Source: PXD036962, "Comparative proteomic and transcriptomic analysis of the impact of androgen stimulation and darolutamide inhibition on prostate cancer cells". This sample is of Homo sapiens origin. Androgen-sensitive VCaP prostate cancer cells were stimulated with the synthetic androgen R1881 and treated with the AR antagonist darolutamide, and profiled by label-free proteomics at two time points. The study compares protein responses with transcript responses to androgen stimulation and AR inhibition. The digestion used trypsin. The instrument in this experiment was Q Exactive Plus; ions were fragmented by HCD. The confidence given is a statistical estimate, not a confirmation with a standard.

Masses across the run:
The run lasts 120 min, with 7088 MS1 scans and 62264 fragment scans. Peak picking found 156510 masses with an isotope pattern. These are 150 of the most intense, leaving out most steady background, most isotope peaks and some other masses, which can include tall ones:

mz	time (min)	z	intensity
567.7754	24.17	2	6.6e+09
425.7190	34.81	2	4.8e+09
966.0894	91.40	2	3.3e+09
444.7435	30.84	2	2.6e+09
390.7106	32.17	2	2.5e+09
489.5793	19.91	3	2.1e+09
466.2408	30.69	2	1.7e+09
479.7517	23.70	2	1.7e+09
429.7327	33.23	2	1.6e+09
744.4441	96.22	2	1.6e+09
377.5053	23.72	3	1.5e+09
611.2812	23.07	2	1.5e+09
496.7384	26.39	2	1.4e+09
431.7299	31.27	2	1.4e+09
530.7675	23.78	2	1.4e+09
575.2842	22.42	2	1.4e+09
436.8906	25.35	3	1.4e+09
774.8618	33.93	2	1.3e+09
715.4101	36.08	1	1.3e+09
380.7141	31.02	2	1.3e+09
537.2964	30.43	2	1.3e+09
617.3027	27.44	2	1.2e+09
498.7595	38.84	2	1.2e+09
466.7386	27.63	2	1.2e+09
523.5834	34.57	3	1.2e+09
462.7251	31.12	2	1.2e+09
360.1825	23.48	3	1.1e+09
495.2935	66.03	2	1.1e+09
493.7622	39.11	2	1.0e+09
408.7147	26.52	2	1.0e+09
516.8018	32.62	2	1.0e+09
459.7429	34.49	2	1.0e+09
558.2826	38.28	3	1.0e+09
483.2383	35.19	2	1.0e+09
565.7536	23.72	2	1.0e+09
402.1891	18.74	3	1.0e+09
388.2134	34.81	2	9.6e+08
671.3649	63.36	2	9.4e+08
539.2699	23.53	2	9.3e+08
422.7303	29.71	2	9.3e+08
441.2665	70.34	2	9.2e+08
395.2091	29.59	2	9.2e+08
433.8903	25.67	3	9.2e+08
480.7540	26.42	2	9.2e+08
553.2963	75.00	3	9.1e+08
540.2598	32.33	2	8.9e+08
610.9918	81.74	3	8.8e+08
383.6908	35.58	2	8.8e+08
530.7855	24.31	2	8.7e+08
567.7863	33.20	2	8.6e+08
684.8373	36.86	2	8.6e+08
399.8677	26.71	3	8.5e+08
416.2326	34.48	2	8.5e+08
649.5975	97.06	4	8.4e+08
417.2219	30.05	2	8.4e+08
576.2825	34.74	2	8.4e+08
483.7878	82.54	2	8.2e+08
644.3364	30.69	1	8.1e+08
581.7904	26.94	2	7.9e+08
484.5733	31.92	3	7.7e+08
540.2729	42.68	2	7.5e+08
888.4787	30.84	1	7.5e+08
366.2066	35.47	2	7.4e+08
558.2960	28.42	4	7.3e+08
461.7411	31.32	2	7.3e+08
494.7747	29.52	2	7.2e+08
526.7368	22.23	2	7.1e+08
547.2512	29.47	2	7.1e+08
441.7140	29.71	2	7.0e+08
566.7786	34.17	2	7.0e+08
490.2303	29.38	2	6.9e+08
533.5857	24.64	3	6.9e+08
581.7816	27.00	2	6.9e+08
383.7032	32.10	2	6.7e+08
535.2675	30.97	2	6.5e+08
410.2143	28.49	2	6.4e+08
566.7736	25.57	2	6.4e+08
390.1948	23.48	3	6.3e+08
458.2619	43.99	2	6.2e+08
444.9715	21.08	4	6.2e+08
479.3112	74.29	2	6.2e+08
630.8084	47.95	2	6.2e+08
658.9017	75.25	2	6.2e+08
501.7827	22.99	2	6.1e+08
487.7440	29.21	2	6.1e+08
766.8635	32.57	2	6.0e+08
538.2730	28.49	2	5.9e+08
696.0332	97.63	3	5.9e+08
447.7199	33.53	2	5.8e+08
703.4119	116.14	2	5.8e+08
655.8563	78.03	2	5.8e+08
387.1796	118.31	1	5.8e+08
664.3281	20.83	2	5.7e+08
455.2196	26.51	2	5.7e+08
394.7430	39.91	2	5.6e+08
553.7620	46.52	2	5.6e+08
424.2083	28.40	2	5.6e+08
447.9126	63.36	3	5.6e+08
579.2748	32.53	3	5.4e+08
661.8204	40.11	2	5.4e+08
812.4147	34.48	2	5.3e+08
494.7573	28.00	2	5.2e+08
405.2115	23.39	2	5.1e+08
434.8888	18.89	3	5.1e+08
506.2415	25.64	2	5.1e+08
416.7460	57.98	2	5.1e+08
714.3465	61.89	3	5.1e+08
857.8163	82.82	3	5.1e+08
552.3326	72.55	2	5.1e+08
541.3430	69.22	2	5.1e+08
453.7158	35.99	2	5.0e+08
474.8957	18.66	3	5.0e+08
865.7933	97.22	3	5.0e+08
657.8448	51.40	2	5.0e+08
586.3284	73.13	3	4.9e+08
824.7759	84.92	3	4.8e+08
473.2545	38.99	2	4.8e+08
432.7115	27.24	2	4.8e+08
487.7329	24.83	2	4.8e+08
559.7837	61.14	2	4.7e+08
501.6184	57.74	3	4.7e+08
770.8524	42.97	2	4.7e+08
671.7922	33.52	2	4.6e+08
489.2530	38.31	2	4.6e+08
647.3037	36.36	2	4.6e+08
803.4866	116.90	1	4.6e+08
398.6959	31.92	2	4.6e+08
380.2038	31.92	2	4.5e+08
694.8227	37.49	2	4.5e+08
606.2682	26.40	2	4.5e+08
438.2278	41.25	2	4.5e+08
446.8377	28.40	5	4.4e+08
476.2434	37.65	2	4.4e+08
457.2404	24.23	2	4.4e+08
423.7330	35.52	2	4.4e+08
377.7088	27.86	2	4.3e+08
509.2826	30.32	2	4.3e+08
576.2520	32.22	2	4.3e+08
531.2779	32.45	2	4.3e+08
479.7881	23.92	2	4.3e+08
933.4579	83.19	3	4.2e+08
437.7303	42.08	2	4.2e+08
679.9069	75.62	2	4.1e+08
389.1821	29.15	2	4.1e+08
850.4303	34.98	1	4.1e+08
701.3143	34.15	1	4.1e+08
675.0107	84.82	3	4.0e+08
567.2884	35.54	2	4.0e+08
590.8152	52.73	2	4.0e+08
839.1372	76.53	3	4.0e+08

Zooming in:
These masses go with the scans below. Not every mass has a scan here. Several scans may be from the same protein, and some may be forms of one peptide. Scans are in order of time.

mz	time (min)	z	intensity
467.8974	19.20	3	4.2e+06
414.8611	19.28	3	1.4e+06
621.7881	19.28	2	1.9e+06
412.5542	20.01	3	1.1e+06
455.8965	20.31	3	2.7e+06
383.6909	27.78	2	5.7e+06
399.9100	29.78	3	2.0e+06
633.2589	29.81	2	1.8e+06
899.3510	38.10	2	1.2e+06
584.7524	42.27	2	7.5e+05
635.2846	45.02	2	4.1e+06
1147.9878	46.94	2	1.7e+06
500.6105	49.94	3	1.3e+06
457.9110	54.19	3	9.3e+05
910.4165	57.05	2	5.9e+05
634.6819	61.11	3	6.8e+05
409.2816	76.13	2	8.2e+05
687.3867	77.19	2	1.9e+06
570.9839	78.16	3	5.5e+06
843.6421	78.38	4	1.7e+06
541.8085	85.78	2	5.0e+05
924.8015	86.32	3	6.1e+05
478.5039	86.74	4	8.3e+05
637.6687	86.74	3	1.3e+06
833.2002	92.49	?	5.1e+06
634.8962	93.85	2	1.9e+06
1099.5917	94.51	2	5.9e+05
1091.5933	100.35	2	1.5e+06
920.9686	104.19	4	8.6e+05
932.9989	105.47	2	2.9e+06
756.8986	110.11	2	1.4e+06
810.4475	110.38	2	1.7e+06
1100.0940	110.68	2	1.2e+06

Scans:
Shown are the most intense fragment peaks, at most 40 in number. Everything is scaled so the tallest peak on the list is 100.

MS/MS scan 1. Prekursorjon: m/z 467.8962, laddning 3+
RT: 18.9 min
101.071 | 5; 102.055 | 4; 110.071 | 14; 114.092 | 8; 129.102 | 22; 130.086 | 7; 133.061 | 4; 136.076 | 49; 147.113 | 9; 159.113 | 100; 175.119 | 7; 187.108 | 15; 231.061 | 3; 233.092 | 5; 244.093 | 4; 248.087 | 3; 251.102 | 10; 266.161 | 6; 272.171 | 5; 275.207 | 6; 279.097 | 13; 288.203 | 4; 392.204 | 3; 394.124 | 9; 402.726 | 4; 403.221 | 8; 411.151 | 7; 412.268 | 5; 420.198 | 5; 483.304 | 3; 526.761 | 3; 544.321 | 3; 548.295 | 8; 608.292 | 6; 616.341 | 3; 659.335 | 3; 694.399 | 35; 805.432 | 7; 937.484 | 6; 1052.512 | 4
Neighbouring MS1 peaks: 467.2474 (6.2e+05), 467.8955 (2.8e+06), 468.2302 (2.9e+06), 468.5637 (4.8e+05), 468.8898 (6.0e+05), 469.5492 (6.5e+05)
Peak assignments: y1 at 147.113 | y2 at 275.207 | y3 at 412.268 | y4 at 483.304 | y6 at 694.399 | y8 at 937.484 | y9 at 1052.512 | y9++ at 526.761 | y10++ at 608.292 | b2 at 187.108 | y1-H2O at 129.102 | y1-NH3 at 130.086 | y7-NH3 at 805.432 | y7-NH3++ at 403.221 | a2 at 159.113 | internal DD at 231.061 | internal DQ at 244.093 | internal YD-CO at 251.102 | internal HK at 266.161 | internal YD at 279.097 | internal YDD at 394.124 | internal PNAH at 420.198 | internal PNAHK at 548.295 | Imm-Q at 101.071 | Imm-H at 110.071 | Imm-Y at 136.076
Proposed sequence: SVYDDQPNAHKK
How sure: 99%

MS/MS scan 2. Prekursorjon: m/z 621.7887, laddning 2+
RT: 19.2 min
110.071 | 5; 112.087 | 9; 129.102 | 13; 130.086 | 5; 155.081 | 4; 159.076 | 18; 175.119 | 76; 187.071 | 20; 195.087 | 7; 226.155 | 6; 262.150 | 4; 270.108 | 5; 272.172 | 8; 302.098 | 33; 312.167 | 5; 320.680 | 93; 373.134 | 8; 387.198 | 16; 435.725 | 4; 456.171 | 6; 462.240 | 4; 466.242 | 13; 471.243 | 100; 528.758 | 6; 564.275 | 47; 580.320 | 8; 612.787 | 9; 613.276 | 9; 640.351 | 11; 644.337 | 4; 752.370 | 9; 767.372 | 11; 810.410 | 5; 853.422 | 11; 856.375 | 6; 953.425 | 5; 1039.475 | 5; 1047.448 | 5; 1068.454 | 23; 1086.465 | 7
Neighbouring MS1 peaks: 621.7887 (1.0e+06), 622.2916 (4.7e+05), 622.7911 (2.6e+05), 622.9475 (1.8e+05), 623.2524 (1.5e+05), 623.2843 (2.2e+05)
Peak assignments: y1 at 175.119 | y3 at 387.198 | y5 at 640.351 | y5++ at 320.680 | y7++ at 435.725 | y8++ at 471.243 | y9++ at 528.758 | y10++ at 564.275 | b2 at 187.071 | b3 at 302.098 | b4 at 373.134 | b8 at 856.375 | b9 at 953.425 | b10 at 1068.454 | y5-NH3++ at 312.167 | y6-NH3 at 752.370 | y7-NH3 at 853.422 | y8-H2O++ at 462.240 | y9-NH3 at 1039.475 | b5-H2O at 456.171 | a2 at 159.076 | prec-H2O++ at 612.787 | prec-NH3++ at 613.276 | internal PRPD at 466.242 | Imm-R-NH3 at 112.087
Proposed sequence: DADATEPRPDR
How sure: 99%

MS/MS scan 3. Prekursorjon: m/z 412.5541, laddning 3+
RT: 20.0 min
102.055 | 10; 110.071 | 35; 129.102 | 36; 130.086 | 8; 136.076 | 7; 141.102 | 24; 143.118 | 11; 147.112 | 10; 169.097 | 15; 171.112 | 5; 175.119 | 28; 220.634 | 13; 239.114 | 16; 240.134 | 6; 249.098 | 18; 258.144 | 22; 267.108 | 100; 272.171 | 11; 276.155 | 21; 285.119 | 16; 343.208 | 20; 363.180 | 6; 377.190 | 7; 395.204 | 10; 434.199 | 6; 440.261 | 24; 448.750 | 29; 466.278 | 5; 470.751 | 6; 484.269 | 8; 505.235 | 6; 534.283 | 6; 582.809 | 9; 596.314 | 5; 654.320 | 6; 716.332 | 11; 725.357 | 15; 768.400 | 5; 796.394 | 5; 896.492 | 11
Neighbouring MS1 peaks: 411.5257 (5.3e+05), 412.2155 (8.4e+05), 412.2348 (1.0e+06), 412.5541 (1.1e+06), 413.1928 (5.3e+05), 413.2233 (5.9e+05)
Peak assignments: y1 at 175.119 | y3 at 343.208 | y4 at 440.261 | y4++ at 220.634 | y10++ at 534.283 | y11++ at 582.809 | b2 at 169.097 | b6 at 596.314 | b7 at 725.357 | b7++ at 363.180 | b8 at 796.394 | a2 at 141.102 | a8 at 768.400 | internal PVRGDE at 654.320 | Imm-E at 102.055
Proposed sequence: APVRGDEAPPAR
How sure: 99%

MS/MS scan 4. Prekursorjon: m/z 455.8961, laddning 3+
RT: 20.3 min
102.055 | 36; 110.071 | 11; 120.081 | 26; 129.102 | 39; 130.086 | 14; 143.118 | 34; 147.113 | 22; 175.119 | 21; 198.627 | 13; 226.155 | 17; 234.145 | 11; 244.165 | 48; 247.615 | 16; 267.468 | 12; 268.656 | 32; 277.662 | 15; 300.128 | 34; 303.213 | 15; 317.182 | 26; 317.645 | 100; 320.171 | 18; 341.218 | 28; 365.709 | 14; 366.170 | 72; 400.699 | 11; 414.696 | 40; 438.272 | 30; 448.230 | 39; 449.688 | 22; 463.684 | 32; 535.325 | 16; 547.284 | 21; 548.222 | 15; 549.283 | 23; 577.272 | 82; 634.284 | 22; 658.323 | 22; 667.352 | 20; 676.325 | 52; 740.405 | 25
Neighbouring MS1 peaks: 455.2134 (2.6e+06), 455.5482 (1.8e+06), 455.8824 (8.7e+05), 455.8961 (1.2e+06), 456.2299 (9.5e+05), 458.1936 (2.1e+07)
Peak assignments: y1 at 147.113 | y2 at 303.213 | y4 at 547.284 | y5 at 676.325 | b2 at 320.171 | b3 at 448.230 | b4 at 577.272 | y1-H2O at 129.102 | y1-NH3 at 130.086 | Imm-E at 102.055
Proposed sequence: RYQEIEEDRK
How sure: 99%

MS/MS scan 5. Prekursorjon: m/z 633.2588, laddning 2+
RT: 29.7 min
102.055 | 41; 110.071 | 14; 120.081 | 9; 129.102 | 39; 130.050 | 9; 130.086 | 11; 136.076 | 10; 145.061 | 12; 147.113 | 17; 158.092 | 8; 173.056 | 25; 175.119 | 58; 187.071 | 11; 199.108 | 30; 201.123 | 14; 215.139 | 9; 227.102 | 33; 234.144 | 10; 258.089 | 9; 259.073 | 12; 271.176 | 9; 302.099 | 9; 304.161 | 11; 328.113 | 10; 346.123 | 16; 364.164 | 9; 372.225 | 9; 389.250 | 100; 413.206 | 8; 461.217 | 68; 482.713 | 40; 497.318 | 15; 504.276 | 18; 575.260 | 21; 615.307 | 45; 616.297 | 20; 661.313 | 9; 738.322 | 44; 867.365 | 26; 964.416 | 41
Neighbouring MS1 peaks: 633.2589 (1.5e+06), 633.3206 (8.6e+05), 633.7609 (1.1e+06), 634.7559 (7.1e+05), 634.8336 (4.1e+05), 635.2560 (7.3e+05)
Peak assignments: y1 at 147.113 | y3 at 364.164 | y4 at 461.217 | y5 at 575.260 | y6 at 738.322 | y7 at 867.365 | y8 at 964.416 | y8++ at 482.713 | b2 at 173.056 | b3 at 302.099 | y1-H2O at 129.102 | y1-NH3 at 130.086 | a2 at 145.061 | Imm-E at 102.055 | Imm-Y at 136.076
Proposed sequence: DGEPEYNPC[Carbamidomethyl]GK
How sure: 99%

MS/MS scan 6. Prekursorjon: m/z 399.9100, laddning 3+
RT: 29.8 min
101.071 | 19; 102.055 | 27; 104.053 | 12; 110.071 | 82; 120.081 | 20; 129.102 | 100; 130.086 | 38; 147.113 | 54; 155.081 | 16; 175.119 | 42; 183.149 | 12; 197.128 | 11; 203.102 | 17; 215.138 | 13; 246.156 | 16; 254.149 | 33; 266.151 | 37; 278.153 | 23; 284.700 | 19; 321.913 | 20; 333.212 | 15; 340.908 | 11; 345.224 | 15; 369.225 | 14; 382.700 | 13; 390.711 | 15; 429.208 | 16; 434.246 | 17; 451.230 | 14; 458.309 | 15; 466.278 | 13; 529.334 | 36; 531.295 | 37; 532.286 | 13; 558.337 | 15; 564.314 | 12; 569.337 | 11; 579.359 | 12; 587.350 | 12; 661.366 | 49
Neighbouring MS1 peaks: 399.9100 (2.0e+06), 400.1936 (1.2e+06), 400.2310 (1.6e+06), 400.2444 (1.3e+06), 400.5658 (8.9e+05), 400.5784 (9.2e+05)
Peak assignments: y1 at 147.113 | y2 at 278.153 | y4 at 434.246 | y5 at 531.295 | y5++ at 266.151 | y1-H2O at 129.102 | y1-NH3 at 130.086 | b4-NH3 at 466.278 | b5-NH3 at 579.359 | internal PGV at 254.149 | Imm-M at 104.053
Proposed sequence: KRPTLAPGVMK
How sure: 90%

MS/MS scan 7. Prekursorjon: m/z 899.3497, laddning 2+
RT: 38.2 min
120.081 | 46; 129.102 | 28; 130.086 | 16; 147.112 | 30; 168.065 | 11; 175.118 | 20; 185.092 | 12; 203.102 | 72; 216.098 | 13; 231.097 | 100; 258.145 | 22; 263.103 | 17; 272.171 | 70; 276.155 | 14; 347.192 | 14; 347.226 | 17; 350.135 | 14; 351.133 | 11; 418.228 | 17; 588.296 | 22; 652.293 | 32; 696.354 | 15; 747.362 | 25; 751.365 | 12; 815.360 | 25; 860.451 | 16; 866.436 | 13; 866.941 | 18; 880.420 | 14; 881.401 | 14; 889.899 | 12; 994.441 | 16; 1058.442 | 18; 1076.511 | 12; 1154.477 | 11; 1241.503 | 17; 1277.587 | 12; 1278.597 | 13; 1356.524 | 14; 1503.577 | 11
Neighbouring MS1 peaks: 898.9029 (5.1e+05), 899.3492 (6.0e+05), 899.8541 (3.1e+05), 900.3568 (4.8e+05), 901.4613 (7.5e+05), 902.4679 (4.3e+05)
Peak assignments: y1 at 147.112 | y2 at 276.155 | y3 at 347.192 | y4 at 418.228 | y6 at 652.293 | y7 at 815.360 | y9 at 1058.442 | b2 at 231.097 | y1-H2O at 129.102 | y1-NH3 at 130.086 | y2-H2O at 258.145 | y6-CH4SO at 588.296 | y7-CH4SO at 751.365 | y9-CH4SO at 994.441 | y10-CH4SO at 1154.477 | y11-CH4SO at 1241.503 | a2 at 203.102 | internal FD at 263.103 | internal FDS at 350.135 | Imm-F at 120.081
Proposed sequence: TEFDSC[Carbamidomethyl]DQYSM[Oxidation]AAEK
How sure: 99%

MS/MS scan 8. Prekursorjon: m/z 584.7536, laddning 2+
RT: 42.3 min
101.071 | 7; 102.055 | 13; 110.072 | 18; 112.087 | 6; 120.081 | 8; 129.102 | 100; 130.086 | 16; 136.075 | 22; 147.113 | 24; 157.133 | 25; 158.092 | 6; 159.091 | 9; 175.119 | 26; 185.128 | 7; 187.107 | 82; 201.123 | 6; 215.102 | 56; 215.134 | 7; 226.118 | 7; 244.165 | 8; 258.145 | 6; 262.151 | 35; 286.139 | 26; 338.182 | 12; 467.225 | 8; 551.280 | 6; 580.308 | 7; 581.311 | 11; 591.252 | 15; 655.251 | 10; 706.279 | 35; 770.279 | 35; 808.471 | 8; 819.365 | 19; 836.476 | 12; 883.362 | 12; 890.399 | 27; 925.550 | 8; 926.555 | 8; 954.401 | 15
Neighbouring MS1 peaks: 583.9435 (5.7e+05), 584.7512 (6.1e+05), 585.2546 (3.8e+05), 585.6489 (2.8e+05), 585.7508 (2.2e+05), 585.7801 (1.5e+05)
Peak assignments: y1 at 175.119 | y2 at 262.151 | y5 at 655.251 | y6 at 770.279 | y7 at 883.362 | y8 at 954.401 | b2 at 215.102 | b3 at 286.139 | y1-NH3 at 158.092 | y5-CH4SO at 591.252 | y6-CH4SO at 706.279 | y7-CH4SO at 819.365 | y8-CH4SO at 890.399 | a2 at 187.107 | a3 at 258.145 | internal AI-CO at 157.133 | internal AI at 185.128 | Imm-R-NH3 at 112.087
Proposed sequence: DVAIDMM[Oxidation]DSR
How sure: 55%
Other possibilities: DVAIDM[Oxidation]MDSR (confidence 45%)

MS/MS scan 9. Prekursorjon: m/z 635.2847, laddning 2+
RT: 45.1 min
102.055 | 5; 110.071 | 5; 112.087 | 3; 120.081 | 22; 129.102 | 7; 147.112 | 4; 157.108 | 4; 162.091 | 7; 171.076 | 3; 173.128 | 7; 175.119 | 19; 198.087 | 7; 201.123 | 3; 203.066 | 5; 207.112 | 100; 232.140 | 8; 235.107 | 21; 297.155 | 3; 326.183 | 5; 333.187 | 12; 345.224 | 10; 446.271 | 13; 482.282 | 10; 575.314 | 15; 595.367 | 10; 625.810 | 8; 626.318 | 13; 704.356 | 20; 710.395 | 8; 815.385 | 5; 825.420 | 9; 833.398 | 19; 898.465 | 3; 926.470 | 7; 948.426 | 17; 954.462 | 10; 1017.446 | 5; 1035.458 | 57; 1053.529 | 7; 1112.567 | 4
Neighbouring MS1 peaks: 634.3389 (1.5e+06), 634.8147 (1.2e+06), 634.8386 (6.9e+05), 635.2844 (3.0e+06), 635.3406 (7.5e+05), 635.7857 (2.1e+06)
Peak assignments: y1 at 175.119 | y2 at 232.140 | y3 at 333.187 | y4 at 446.271 | y5 at 575.314 | y6 at 704.356 | y7 at 833.398 | y8 at 948.426 | y9 at 1035.458 | b2 at 235.107 | y1-H2O at 157.108 | y7-H2O at 815.385 | y9-H2O at 1017.446 | a2 at 207.112 | internal SD at 203.066 | Imm-E at 102.055 | Imm-R-NH3 at 112.087 | Imm-F at 120.081
Proposed sequence: SFSDEEELTGR
How sure: 99%

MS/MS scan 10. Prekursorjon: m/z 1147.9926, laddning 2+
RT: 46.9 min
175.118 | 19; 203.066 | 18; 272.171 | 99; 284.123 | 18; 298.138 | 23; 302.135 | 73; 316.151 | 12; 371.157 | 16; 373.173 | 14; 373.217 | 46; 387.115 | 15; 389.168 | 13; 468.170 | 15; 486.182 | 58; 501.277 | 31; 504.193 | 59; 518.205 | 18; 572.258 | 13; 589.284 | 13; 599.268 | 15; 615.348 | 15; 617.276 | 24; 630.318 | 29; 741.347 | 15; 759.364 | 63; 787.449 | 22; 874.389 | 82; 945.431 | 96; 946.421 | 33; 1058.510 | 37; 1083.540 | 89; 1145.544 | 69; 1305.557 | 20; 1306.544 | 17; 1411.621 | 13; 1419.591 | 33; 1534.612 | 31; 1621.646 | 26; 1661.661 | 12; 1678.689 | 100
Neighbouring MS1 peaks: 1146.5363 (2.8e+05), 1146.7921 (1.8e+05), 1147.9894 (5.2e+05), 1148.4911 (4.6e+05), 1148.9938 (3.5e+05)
Peak assignments: y1 at 175.118 | y2 at 272.171 | y3 at 373.217 | y4 at 501.277 | y5 at 630.318 | y6 at 759.364 | y7 at 874.389 | y8 at 945.431 | y9 at 1058.510 | y10 at 1145.544 | y11 at 1305.557 | y12 at 1419.591 | y14 at 1621.646 | y15 at 1678.689 | b2 at 203.066 | b3 at 302.135 | b4 at 389.168 | b5 at 504.193 | b6 at 617.276 | y6-H2O at 741.347 | y15-NH3 at 1661.661 | b3-H2O at 284.123 | b4-H2O at 371.157 | b5-H2O at 486.182 | b6-H2O at 599.268 | a6 at 589.284 | internal SDI-H2O at 298.138 | internal SDI at 316.151 | internal SDIG at 373.173
Proposed sequence: SDVSDIGSDNC[Carbamidomethyl]SLADEEQTPR
How sure: 99%

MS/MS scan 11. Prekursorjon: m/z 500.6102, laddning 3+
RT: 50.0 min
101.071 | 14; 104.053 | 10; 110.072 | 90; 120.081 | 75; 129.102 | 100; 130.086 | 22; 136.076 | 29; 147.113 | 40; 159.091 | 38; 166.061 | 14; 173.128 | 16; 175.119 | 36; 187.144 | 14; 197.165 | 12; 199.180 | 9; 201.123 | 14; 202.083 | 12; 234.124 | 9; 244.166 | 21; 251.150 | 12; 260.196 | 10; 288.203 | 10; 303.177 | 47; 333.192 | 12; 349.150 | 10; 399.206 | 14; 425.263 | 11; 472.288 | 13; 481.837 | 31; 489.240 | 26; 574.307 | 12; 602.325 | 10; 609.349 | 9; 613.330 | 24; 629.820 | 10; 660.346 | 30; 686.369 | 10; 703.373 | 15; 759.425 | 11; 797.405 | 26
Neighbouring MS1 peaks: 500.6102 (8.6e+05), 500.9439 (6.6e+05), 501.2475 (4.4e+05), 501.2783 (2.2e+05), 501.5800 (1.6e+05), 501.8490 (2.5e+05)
Peak assignments: y1 at 147.113 | y2 at 333.192 | y5 at 660.346 | y6 at 797.405 | y6++ at 399.206 | y10++ at 629.820 | y1-H2O at 129.102 | y1-NH3 at 130.086 | internal SNF at 349.150 | Imm-Q at 101.071 | Imm-H at 110.072 | Imm-F at 120.081 | Imm-W at 159.091
Proposed sequence: KLSNFLHAQQWK
How sure: 99%

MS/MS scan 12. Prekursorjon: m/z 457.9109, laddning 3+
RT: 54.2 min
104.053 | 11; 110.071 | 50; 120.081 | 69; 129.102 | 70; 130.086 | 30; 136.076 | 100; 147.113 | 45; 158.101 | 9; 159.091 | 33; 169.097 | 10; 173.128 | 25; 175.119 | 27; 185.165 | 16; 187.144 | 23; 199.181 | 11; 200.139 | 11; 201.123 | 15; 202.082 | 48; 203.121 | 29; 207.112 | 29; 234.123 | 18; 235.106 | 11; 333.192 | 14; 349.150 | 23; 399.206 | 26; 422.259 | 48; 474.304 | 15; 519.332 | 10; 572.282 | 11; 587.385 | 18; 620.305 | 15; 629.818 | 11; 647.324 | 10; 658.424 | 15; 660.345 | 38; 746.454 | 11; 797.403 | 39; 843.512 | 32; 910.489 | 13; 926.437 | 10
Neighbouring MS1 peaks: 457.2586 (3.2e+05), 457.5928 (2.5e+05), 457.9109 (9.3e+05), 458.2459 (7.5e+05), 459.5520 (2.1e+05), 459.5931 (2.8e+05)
Relative to scan 11, the neutral mass is about 128.10 Da lighter. Recurring here: scan 11's y1, y2, y5, y6, y6++ and y10++.
Peak assignments: y1 at 147.113 | y2 at 333.192 | y5 at 660.345 | y6 at 797.403 | y6++ at 399.206 | y7 at 910.489 | y10++ at 629.818 | b2 at 201.123 | y1-H2O at 129.102 | y1-NH3 at 130.086 | y4-NH3 at 572.282 | a2 at 173.128 | internal SN at 202.082 | internal SNF at 349.150 | Imm-H at 110.071 | Imm-F at 120.081 | Imm-W at 159.091
Proposed sequence: LSNFLHAQQWK
How sure: 99%

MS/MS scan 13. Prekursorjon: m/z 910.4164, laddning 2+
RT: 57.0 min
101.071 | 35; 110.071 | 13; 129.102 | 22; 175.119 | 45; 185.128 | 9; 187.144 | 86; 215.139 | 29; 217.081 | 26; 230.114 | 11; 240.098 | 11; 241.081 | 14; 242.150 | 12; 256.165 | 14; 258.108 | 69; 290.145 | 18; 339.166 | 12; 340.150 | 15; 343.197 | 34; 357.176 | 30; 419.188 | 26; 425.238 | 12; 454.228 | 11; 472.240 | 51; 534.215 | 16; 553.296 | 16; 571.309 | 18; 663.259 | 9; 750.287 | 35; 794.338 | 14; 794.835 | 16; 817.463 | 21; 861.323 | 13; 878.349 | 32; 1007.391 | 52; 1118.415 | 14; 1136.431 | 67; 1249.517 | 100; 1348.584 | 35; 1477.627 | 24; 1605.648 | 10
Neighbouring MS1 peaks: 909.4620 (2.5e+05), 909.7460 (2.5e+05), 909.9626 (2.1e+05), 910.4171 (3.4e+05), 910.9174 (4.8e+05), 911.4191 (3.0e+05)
Peak assignments: y1 at 175.119 | y2 at 290.145 | y3 at 419.188 | y4 at 534.215 | y5 at 663.259 | y6 at 750.287 | y7 at 878.349 | y8 at 1007.391 | y9 at 1136.431 | y10 at 1249.517 | y11 at 1348.584 | y12 at 1477.627 | b2 at 215.139 | b3 at 343.197 | b4 at 472.240 | b5 at 571.309 | y7-NH3 at 861.323 | y9-H2O at 1118.415 | y13-H2O++ at 794.338 | y13-NH3++ at 794.835 | b4-H2O at 454.228 | b5-H2O at 553.296 | a2 at 187.144 | internal SE at 217.081 | internal QE-CO at 230.114 | internal QE-H2O at 240.098 | internal IQ at 242.150 | internal QE at 258.108 | internal QEV-H2O at 339.166 | internal QEV at 357.176 | Imm-Q at 101.071
Proposed sequence: TIQEVLEEQSEDEDR
How sure: 99%

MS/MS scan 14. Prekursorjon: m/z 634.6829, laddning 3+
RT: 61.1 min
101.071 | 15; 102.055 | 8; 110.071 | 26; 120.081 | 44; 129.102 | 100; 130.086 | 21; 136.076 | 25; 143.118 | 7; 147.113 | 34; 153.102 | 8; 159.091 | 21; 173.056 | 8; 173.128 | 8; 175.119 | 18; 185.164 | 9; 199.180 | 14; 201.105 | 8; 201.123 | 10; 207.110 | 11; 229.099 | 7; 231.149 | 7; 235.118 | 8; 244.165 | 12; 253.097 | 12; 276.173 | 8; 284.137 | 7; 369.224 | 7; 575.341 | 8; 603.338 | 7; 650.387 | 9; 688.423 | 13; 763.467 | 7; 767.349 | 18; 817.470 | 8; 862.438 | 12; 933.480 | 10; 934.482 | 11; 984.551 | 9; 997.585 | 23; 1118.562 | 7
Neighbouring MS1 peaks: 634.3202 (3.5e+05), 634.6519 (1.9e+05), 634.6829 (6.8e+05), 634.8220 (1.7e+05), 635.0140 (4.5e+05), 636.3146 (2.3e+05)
Peak assignments: y1 at 147.113 | y4++ at 244.165 | y5 at 650.387 | y6 at 763.467 | y8 at 997.585 | b2 at 276.173 | y1-H2O at 129.102 | y1-NH3 at 130.086 | Imm-Q at 101.071 | Imm-H at 110.071 | Imm-F at 120.081 | Imm-Y at 136.076
Proposed sequence: KFPMSQSVPHIYIQVK
How sure: 90%

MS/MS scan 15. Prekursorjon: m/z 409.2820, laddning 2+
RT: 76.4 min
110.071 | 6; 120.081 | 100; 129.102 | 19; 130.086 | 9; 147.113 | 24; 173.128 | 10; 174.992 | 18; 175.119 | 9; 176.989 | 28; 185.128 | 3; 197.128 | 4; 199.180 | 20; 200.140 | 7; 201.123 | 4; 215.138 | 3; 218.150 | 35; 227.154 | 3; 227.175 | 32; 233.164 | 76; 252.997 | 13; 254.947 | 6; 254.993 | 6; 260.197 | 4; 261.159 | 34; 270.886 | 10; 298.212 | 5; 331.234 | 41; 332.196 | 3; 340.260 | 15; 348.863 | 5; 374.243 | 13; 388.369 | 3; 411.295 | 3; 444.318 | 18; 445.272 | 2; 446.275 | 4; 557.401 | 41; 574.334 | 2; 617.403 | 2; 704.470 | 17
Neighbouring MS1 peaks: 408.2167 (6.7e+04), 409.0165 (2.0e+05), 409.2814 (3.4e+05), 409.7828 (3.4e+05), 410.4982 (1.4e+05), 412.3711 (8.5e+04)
Peak assignments: y1 at 147.113 | y2 at 218.150 | y3 at 331.234 | y4 at 444.318 | y5 at 557.401 | y6 at 704.470 | b2 at 261.159 | b3 at 374.243 | y1-H2O at 129.102 | y1-NH3 at 130.086 | y2-H2O at 200.140 | y2-NH3 at 201.123 | a2 at 233.164 | internal LA at 185.128 | internal LI-CO at 199.180 | internal LI at 227.175 | internal ILA at 298.212 | internal LIL at 340.260 | internal LILA at 411.295 | Imm-F at 120.081
Proposed sequence: LFLILAK
How sure: 99%

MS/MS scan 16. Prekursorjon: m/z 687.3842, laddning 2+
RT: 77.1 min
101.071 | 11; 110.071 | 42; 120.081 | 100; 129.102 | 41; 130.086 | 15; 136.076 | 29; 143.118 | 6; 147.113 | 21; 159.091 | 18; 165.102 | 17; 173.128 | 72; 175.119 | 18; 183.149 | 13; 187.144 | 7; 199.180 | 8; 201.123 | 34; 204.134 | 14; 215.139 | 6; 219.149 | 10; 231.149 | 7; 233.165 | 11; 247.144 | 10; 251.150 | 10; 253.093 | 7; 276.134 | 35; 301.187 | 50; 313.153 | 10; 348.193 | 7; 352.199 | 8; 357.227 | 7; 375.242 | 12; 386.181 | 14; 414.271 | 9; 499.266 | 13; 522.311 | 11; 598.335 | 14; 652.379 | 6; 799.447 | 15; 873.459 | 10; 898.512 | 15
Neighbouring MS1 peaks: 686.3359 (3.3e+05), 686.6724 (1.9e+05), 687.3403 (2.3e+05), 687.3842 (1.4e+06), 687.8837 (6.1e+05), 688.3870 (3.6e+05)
Peak assignments: y1 at 147.113 | y2 at 204.134 | y3 at 301.187 | y4 at 414.271 | y6 at 652.379 | y7 at 799.447 | y8 at 898.512 | b2 at 201.123 | b3 at 348.193 | y1-H2O at 129.102 | y1-NH3 at 130.086 | a2 at 173.128 | internal VF-CO at 219.149 | internal VF at 247.144 | internal HL at 251.150 | internal FQ at 276.134 | internal THL at 352.199 | internal FTH at 386.181 | internal FTHL at 499.266 | Imm-Q at 101.071 | Imm-H at 110.071 | Imm-F at 120.081
Proposed sequence: SIFQVFTHLPGK
How sure: 99%

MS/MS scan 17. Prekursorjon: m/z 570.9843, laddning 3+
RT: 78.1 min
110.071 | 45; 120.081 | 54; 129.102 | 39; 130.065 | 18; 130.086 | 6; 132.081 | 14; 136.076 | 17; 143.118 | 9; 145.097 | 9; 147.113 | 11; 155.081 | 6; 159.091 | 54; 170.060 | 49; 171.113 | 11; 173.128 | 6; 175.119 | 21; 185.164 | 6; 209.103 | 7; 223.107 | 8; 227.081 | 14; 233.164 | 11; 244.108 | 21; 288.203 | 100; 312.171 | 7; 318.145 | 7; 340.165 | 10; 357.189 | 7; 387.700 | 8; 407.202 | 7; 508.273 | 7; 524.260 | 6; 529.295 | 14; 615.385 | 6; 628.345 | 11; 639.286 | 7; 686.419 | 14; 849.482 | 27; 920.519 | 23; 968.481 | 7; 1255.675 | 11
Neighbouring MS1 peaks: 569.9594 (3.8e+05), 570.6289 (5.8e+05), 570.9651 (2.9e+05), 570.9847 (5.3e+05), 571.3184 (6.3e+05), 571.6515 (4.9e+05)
Peak assignments: y1 at 175.119 | y2 at 288.203 | y5 at 615.385 | y6 at 686.419 | y7 at 849.482 | y8 at 920.519 | y9++ at 529.295 | y11 at 1255.675 | y11++ at 628.345 | b2 at 244.108 | b3 at 357.189 | internal GL-CO at 143.118 | internal GL at 171.113 | internal HA at 209.103 | internal PTHA at 407.202 | Imm-H at 110.071 | Imm-Y at 136.076 | Imm-W at 159.091
Proposed sequence: WGLVPTHAYAVLDIR
How sure: 99%

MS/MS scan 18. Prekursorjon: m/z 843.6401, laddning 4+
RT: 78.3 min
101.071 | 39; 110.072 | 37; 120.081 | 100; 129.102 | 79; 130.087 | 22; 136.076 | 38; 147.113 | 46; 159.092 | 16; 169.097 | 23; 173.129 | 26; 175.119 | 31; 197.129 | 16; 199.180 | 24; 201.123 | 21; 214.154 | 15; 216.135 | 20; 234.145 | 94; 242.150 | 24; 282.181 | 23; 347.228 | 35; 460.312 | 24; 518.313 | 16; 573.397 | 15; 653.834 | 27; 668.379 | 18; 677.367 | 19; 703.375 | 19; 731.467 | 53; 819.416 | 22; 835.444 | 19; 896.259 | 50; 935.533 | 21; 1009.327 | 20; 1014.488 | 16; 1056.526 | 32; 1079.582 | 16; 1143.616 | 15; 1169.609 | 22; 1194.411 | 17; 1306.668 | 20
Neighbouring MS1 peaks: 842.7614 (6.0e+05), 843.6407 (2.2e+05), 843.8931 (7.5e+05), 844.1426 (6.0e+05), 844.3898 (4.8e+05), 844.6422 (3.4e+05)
Peak assignments: y1 at 147.113 | y2 at 234.145 | y3 at 347.228 | y4 at 460.312 | y5 at 573.397 | y7 at 731.467 | y9 at 935.533 | y11 at 1079.582 | b8 at 1009.327 | b10 at 1194.411 | y1-H2O at 129.102 | y1-NH3 at 130.087 | y2-H2O at 216.135 | internal SL-CO at 173.129 | internal SL at 201.123 | internal LQ-CO at 214.154 | internal LQ at 242.150 | Imm-Q at 101.071 | Imm-H at 110.072 | Imm-F at 120.081
Proposed sequence: [Formyl]-ESESC[Carbamidomethyl]DC[Carbamidomethyl]LQGFQLTHSLGGGTGSGM[Oxidation]GTLLISK
How sure: 25%

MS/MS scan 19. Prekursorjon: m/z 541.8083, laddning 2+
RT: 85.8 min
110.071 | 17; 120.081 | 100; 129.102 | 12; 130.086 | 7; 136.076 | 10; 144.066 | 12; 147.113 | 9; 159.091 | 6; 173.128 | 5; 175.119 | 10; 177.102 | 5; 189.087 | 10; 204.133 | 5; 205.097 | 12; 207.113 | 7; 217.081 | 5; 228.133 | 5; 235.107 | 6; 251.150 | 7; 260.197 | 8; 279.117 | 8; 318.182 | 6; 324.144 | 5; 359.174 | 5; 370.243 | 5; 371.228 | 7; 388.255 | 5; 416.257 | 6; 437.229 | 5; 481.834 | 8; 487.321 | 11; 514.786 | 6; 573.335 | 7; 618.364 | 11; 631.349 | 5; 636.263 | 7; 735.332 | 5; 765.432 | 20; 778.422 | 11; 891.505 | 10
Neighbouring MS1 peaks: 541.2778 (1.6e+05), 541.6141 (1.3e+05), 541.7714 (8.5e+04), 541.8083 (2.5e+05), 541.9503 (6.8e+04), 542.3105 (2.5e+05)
Peak assignments: y1 at 147.113 | y2 at 260.197 | y3 at 388.255 | y4 at 487.321 | y5 at 618.364 | y6 at 765.432 | b2 at 205.097 | b3 at 318.182 | y1-H2O at 129.102 | y1-NH3 at 130.086 | y3-H2O at 370.243 | y3-NH3 at 371.228 | a2 at 177.102 | internal VQ at 228.133 | internal FM at 279.117 | internal MVQ at 359.174 | Imm-F at 120.081
Proposed sequence: FGIFMVQLK
How sure: 99%

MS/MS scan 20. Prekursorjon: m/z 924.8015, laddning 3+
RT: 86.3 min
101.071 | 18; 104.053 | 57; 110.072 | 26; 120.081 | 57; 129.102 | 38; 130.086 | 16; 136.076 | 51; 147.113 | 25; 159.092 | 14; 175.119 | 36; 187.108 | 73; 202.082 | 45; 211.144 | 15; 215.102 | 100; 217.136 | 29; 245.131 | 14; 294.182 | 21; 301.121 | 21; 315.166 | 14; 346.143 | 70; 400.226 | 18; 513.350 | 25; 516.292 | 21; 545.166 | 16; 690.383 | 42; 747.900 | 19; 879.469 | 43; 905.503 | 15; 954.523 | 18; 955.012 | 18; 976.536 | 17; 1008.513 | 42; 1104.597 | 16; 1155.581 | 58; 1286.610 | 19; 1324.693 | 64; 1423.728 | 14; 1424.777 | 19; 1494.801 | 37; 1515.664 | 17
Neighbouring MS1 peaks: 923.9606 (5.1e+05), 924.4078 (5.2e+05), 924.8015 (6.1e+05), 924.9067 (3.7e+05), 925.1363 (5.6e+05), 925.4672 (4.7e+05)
Peak assignments: y1 at 147.113 | y2 at 294.182 | y6 at 690.383 | y8 at 905.503 | y9 at 976.536 | y10 at 1104.597 | y12 at 1324.693 | y14 at 1494.801 | y14++ at 747.900 | y18++ at 954.523 | b2 at 215.102 | b3 at 346.143 | y1-H2O at 129.102 | y1-NH3 at 130.086 | a2 at 187.108 | internal SN at 202.082 | internal ML-CO at 217.136 | internal ML at 245.131 | internal SNL at 315.166 | Imm-Q at 101.071 | Imm-M at 104.053 | Imm-F at 120.081 | Imm-Y at 136.076
Proposed sequence: DVMLENYSNLVAVGYQASKPDALFK
How sure: 90%

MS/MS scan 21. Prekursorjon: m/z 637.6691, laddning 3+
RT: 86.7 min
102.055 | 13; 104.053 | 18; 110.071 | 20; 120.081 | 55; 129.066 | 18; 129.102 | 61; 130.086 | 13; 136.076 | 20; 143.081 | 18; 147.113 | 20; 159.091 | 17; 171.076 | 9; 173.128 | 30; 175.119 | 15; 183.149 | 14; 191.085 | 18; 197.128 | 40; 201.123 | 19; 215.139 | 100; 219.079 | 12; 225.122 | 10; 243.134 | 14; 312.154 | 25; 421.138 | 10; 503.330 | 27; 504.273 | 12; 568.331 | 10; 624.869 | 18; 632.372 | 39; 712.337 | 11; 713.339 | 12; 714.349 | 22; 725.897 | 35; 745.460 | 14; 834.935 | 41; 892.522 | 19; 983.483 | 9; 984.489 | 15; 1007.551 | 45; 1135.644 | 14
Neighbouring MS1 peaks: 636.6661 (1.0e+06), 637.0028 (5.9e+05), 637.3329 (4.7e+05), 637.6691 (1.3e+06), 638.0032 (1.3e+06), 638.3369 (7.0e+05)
Peak assignments: y1 at 147.113 | y4 at 503.330 | y5 at 632.372 | y6 at 745.460 | y7 at 892.522 | y8 at 1007.551 | y9 at 1135.644 | y9++ at 568.331 | y10++ at 624.869 | y12++ at 725.897 | y14++ at 834.935 | b2 at 243.134 | y1-H2O at 129.102 | y1-NH3 at 130.086 | b2-H2O at 225.122 | b3-H2O at 312.154 | a1 at 102.055 | a2 at 215.139 | internal IS-CO at 173.128 | internal SM-CO at 191.085 | internal IS at 201.123 | internal SM at 219.079 | internal SMSD at 421.138 | Imm-M at 104.053 | Imm-F at 120.081
Proposed sequence: EISMSDLKDFLESIRK
How sure: 99%

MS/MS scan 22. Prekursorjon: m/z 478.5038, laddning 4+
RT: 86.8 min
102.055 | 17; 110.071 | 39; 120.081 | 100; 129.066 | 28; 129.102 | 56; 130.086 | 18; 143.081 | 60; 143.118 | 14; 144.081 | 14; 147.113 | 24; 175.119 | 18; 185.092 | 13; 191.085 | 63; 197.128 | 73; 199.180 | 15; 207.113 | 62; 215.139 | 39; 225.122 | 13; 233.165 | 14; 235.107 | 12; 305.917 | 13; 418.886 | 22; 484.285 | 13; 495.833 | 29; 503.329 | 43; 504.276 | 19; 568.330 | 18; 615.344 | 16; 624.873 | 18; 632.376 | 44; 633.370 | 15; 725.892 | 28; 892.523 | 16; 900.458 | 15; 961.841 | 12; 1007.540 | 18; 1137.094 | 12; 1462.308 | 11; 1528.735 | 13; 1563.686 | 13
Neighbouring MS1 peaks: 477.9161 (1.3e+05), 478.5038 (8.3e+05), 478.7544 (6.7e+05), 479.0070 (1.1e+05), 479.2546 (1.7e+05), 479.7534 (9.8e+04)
Same neutral mass as scan 21, in a different charge state and at about the same time. Recurring here: that scan's y1, y4, y5, y7, y8, y9++, y10++ and y12++.
Peak assignments: y1 at 147.113 | y4 at 503.329 | y5 at 632.376 | y7 at 892.523 | y8 at 1007.540 | y8++ at 504.276 | y9++ at 568.330 | y10++ at 624.873 | y12++ at 725.892 | y1-H2O at 129.102 | y1-NH3 at 130.086 | y5-NH3 at 615.344 | b2-H2O at 225.122 | a1 at 102.055 | a2 at 215.139 | Imm-F at 120.081
Proposed sequence: EISMSDLKDFLESIRK
How sure: 99%

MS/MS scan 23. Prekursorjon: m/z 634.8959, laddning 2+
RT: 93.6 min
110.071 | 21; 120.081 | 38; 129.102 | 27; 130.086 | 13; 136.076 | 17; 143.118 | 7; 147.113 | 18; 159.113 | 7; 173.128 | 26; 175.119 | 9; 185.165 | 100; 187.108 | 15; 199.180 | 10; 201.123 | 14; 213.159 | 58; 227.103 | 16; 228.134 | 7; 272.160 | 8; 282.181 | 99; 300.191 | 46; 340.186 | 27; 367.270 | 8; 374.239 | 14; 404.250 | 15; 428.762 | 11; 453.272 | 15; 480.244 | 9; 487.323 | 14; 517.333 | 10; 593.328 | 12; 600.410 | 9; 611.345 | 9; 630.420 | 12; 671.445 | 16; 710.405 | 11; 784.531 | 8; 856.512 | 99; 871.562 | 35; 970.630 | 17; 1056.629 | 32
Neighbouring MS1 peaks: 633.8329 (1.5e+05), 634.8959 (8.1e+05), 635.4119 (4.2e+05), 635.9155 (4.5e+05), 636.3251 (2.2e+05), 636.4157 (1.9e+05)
Peak assignments: y1 at 147.113 | y4 at 404.250 | y5 at 517.333 | y6 at 630.420 | y8 at 856.512 | y8++ at 428.762 | y10 at 1056.629 | b2 at 213.159 | b3 at 300.191 | y1-H2O at 129.102 | y1-NH3 at 130.086 | b3-H2O at 282.181 | a2 at 185.165 | internal VS-CO at 159.113 | internal SI-CO at 173.128 | internal VS at 187.108 | internal SI at 201.123 | internal PE at 227.103 | internal LSA at 272.160 | internal IPE at 340.186 | internal IPEL at 453.272
Proposed sequence: LVSIPELLSAVK
How sure: 99%

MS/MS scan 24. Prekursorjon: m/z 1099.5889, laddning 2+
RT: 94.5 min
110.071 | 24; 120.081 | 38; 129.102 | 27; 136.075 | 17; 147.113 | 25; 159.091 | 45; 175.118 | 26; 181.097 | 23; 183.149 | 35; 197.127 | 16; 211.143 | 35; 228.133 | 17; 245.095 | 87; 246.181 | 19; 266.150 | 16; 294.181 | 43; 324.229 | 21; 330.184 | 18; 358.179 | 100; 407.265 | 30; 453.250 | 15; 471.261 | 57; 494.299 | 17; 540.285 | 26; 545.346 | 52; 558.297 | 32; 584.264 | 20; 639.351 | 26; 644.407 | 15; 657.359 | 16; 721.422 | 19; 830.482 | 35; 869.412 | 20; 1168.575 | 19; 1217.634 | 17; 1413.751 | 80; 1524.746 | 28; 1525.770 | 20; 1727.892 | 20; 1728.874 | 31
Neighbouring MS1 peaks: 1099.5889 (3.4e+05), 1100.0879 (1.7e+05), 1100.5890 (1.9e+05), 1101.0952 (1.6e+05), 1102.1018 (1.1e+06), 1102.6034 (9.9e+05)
Peak assignments: y1 at 147.113 | y2 at 246.181 | y4 at 545.346 | y5 at 644.407 | y6 at 830.482 | y10 at 1217.634 | y12 at 1413.751 | y15 at 1727.892 | b2 at 245.095 | b3 at 358.179 | b4 at 471.261 | b5 at 558.297 | b6 at 657.359 | y1-H2O at 129.102 | b2-CH4SO at 181.097 | b3-CH4SO at 294.181 | b4-CH4SO at 407.265 | b4-H2O at 453.250 | b5-CH4SO at 494.299 | b5-H2O at 540.285 | b6-H2O at 639.351 | b7-CH4SO at 721.422 | a3 at 330.184 | internal PL-CO at 183.149 | internal PV at 197.127 | internal PL at 211.143 | internal VQ at 228.133 | internal PLL at 324.229 | internal PVSNAD at 584.264 | Imm-W at 159.091
Proposed sequence: M[Oxidation]PLLSVQPVSNADWVWLVK
How sure: 99%

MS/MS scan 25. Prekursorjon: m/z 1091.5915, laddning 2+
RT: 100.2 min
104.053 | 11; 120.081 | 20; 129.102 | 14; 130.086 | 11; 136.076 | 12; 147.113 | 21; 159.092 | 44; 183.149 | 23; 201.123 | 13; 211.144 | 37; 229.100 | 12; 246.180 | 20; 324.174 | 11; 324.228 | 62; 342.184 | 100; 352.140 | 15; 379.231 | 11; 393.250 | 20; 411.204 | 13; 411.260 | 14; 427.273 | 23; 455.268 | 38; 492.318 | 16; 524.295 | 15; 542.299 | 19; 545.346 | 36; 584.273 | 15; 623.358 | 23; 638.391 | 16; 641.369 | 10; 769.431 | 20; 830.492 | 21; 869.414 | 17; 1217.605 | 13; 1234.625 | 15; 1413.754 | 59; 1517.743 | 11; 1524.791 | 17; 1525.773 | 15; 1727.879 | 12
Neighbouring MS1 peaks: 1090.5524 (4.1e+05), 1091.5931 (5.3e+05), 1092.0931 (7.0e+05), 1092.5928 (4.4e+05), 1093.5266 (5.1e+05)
Relative to scan 24, this peptide measures about 15.99 Da lighter. Recurring here: that scan's y1, y2, y4, y6 and y12. Shifted by that mass: that scan's b2 to 229.100, b3 to 342.184, b4 to 455.268, b5 to 542.299, b6 to 641.369.
Peak assignments: y1 at 147.113 | y2 at 246.180 | y4 at 545.346 | y6 at 830.492 | y12 at 1413.754 | b2 at 229.100 | b3 at 342.184 | b4 at 455.268 | b5 at 542.299 | b6 at 641.369 | b7 at 769.431 | y1-H2O at 129.102 | y1-NH3 at 130.086 | y13-NH3 at 1524.791 | b3-H2O at 324.174 | b5-H2O at 524.295 | b6-H2O at 623.358 | a4 at 427.273 | internal PL-CO at 183.149 | internal LS at 201.123 | internal PL at 211.144 | internal PLL at 324.228 | internal PLLS at 411.260 | internal PLLSVQ at 638.391 | Imm-M at 104.053 | Imm-W at 159.092
Proposed sequence: MPLLSVQPVSNADWVWLVK
How sure: 99%

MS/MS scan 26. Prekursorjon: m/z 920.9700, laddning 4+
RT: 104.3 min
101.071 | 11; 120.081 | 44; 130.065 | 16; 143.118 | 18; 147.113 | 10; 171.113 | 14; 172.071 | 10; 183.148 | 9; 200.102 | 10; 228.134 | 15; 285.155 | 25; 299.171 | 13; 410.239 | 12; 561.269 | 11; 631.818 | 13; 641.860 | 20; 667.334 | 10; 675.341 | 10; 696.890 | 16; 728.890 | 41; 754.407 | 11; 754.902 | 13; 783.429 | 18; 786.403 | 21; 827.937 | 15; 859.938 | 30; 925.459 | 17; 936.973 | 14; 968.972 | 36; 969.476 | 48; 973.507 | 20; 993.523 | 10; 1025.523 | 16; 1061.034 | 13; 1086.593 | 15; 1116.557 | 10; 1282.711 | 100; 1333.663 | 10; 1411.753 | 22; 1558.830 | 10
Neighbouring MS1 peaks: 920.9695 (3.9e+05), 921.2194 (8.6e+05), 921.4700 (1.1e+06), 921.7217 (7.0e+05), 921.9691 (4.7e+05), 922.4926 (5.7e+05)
Peak assignments: y1 at 147.113 | y6 at 783.429 | y12++ at 728.890 | y13++ at 786.403 | y14++ at 859.938 | y15++ at 925.459 | y16++ at 968.972 | y17++ at 1025.523 | y18++ at 1061.034 | b2 at 171.113 | b3 at 228.134 | b13 at 1333.663 | y12-CH4SO++ at 696.890 | y13-CH4SO++ at 754.407 | y14-CH4SO++ at 827.937 | y16-CH4SO++ at 936.973 | y17-CH4SO++ at 993.523 | b5-H2O at 410.239 | b11-NH3 at 1116.557 | a2 at 143.118 | internal QA at 200.102 | internal AVQ at 299.171 | Imm-Q at 101.071 | Imm-F at 120.081 | y13-CH4SO++ M+1 at 754.902 | y16++ M+1 at 969.476
Proposed sequence: GIGTVTFEQSIEAVQAISMFN[Deamidated]GQLLFDRPM[Oxidation]HVK
How sure: 90%

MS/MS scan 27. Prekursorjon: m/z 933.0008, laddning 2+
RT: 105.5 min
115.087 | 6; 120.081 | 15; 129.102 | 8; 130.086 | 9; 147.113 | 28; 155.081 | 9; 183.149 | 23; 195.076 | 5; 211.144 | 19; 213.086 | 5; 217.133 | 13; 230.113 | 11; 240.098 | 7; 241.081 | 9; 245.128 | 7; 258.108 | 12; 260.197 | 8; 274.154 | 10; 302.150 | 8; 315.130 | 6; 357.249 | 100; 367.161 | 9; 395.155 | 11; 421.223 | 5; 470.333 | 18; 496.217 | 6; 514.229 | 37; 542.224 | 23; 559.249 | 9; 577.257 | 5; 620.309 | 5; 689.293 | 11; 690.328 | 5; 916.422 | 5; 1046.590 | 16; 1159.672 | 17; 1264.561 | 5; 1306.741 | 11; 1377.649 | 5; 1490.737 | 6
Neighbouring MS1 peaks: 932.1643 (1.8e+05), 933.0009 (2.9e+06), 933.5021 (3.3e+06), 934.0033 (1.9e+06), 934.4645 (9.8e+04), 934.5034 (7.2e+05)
Peak assignments: y1 at 147.113 | y2 at 260.197 | y3 at 357.249 | y4 at 470.333 | y9 at 1046.590 | y10 at 1159.672 | y11 at 1306.741 | b2 at 258.108 | b3 at 315.130 | b5 at 559.249 | y1-H2O at 129.102 | y1-NH3 at 130.086 | b2-H2O at 240.098 | b2-NH3 at 241.081 | b4-NH3 at 395.155 | b5-NH3 at 542.224 | b6-NH3 at 689.293 | b8-H2O at 916.422 | b11-H2O at 1264.561 | b12-H2O at 1377.649 | b13-H2O at 1490.737 | a2 at 230.113 | internal GP at 155.081 | internal IP-CO at 183.149 | internal IP at 211.144 | internal PF-CO at 217.133 | internal PF at 245.128 | internal GPF at 302.150 | internal PFFLD at 620.309 | Imm-F at 120.081
Proposed sequence: QEGPFFLDFNSIIPIK
How sure: 99%

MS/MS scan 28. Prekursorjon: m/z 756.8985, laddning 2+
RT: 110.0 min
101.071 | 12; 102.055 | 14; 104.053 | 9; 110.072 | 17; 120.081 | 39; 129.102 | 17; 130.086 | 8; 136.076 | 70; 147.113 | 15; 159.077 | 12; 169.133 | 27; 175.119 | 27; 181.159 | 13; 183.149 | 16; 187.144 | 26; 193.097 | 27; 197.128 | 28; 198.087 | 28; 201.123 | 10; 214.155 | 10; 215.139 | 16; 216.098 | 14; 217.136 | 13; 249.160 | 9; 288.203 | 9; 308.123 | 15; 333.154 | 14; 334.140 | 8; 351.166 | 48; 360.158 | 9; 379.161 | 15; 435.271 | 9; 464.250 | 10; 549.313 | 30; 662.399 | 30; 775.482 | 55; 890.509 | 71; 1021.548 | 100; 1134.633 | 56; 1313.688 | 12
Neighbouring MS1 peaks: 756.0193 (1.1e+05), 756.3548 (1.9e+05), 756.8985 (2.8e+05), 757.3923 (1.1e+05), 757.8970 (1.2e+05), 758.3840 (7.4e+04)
Peak assignments: y1 at 175.119 | y2 at 288.203 | y3 at 435.271 | y4 at 549.313 | y5 at 662.399 | y6 at 775.482 | y7 at 890.509 | y8 at 1021.548 | y9 at 1134.633 | b2 at 159.077 | b3 at 216.098 | b4 at 379.161 | b3-H2O at 198.087 | a4 at 351.166 | internal SGY at 308.123 | internal LMD at 360.158 | Imm-M at 104.053 | Imm-F at 120.081 | Imm-Y at 136.076
Proposed sequence: ASGYLMDLINFLR
How sure: 99%

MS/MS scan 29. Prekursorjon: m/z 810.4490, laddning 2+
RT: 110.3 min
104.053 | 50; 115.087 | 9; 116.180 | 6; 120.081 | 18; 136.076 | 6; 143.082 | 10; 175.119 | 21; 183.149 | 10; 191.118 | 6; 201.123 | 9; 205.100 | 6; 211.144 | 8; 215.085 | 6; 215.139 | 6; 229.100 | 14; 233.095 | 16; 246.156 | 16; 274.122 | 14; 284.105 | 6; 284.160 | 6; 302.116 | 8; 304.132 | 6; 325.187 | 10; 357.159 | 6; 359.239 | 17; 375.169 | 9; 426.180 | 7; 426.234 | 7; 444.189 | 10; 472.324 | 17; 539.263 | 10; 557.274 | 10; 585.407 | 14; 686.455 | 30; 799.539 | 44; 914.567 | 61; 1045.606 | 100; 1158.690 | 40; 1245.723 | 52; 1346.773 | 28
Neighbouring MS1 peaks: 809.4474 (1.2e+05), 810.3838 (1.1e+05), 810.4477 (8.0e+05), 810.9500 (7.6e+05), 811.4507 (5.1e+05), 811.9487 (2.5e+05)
Peak assignments: y1 at 175.119 | y2 at 246.156 | y3 at 359.239 | y4 at 472.324 | y5 at 585.407 | y6 at 686.455 | y7 at 799.539 | y8 at 914.567 | y9 at 1045.606 | y10 at 1158.690 | y11 at 1245.723 | y12 at 1346.773 | b2 at 143.082 | b3 at 274.122 | b4 at 375.169 | b4-H2O at 357.159 | b5-H2O at 444.189 | b6-H2O at 557.274 | a2 at 115.087 | internal SL at 201.123 | internal MT-CO at 205.100 | internal MT-H2O at 215.085 | internal LT at 215.139 | internal MT at 233.095 | internal AMT at 304.132 | Imm-M at 104.053
Proposed sequence: AAMTSLMDLTLLLAR
How sure: 99%

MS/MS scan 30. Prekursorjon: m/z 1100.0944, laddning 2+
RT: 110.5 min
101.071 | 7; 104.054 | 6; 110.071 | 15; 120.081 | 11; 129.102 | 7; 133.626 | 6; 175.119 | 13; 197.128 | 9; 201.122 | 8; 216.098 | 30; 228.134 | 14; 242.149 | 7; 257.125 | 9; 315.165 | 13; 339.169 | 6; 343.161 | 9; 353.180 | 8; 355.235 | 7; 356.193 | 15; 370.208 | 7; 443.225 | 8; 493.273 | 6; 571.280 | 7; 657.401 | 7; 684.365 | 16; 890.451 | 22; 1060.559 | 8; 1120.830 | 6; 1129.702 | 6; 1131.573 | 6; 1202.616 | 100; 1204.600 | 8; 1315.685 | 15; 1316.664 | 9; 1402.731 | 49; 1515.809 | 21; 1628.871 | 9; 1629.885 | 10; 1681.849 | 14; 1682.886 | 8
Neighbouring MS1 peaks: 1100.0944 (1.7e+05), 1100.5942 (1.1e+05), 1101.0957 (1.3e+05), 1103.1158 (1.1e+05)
Peak assignments: y1 at 175.119 | y6 at 657.401 | y10 at 1202.616 | y11 at 1315.685 | y12 at 1402.731 | y13 at 1515.809 | b2 at 216.098 | b3 at 315.165 | b4 at 443.225 | b5 at 571.280 | b6 at 684.365 | internal IS at 201.122 | internal QV at 228.134 | internal QL at 242.149 | internal QQ at 257.125 | internal QLI at 355.235 | internal QVQ at 356.193 | internal QQL at 370.208 | Imm-Q at 101.071 | Imm-M at 104.054
Proposed sequence: SQVQQLISLPMWMGLQLAR
How sure: 99%

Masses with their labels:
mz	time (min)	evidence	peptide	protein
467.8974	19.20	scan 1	SVYDDQPNAHKK	EXOC6
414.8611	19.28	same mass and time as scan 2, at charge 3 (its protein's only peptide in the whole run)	DADATEPRPDR	SSTR5 (rests on one peptide)
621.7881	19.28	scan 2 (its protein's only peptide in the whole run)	DADATEPRPDR	SSTR5 (rests on one peptide)
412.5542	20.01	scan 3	APVRGDEAPPAR	SH3TC1
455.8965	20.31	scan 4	RYQEIEEDRK	CCDC9
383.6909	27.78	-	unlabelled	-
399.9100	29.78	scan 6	KRPTLAPGVMK	ARFGEF3
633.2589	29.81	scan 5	DGEPEYNPC[Carbamidomethyl]GK	CAPN7
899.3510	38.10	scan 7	TEFDSC[Carbamidomethyl]DQYSM[Oxidation]AAEK	ARFGEF3
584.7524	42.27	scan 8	DVAIDMM[Oxidation]DSR (site uncertain)	STX5
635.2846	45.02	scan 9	SFSDEEELTGR	SH3TC1
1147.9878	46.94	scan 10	SDVSDIGSDNC[Carbamidomethyl]SLADEEQTPR	ARFGEF3
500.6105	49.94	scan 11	KLSNFLHAQQWK	EEF2K
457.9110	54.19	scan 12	LSNFLHAQQWK	EEF2K
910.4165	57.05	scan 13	TIQEVLEEQSEDEDR	LIG1
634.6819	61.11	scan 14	KFPMSQSVPHIYIQVK	EXOC6
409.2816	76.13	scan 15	LFLILAK	AP4B1
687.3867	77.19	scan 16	SIFQVFTHLPGK	EXOC6
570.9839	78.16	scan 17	WGLVPTHAYAVLDIR	CAPN7
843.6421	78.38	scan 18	[Formyl]-ESESC[Carbamidomethyl]DC[Carbamidomethyl]LQGFQLTHSLGGGTGSGM[Oxidation]GTLLISK (only a guess)	TUBB2A (or a close relative), if the peptide is right
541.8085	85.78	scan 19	FGIFMVQLK	TMEM62
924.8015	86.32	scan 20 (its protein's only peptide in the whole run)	DVMLENYSNLVAVGYQASKPDALFK	ZNF350 (rests on one peptide)
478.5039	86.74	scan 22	EISMSDLKDFLESIRK	EXOC6
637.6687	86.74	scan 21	EISMSDLKDFLESIRK	EXOC6
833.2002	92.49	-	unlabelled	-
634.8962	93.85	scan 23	LVSIPELLSAVK	USP24
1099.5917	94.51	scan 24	M[Oxidation]PLLSVQPVSNADWVWLVK	ARFGEF3
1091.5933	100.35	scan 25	MPLLSVQPVSNADWVWLVK	ARFGEF3
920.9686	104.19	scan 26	GIGTVTFEQSIEAVQAISMFN[Deamidated]GQLLFDRPM[Oxidation]HVK	HNRNPM
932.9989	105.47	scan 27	QEGPFFLDFNSIIPIK	CAPN7
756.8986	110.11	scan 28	ASGYLMDLINFLR	EXOC6
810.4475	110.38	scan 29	AAMTSLMDLTLLLAR	TBCD
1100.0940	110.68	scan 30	SQVQQLISLPMWMGLQLAR	AQR

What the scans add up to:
- Scans 1, 14, 16, 21, 22 and 28: 5 peptides of Exocyst complex component 6 (EXOC6, Q8TAG9). These scans cover residues 35-46, 194-209, 478-493 and 629-653 of its 804 residues.
- Scans 3 and 9: 2 peptides of SH3 domain and tetratricopeptide repeat-containing protein 1 (SH3TC1, Q8TE82). These scans cover residues 53-64 and 532-542 of its 1336 residues.
- Scans 5, 17 and 27: 3 peptides of Calpain-7 (CAPN7, Q9Y6W3). These scans cover residues 321-331, 452-466 and 793-808 of its 813 residues.
- Scans 6, 7, 10, 24 and 25: 4 peptides of Brefeldin A-inhibited guanine nucleotide-exchange protein 3 (ARFGEF3, Q5TH69). These scans cover residues 606-620, 625-645, 756-766 and 1884-1902 of its 2177 residues.
- Scans 11 and 12: 2 peptides of Eukaryotic elongation factor 2 kinase (EEF2K, O00418). These scans cover residues 151-162 of its 725 residues.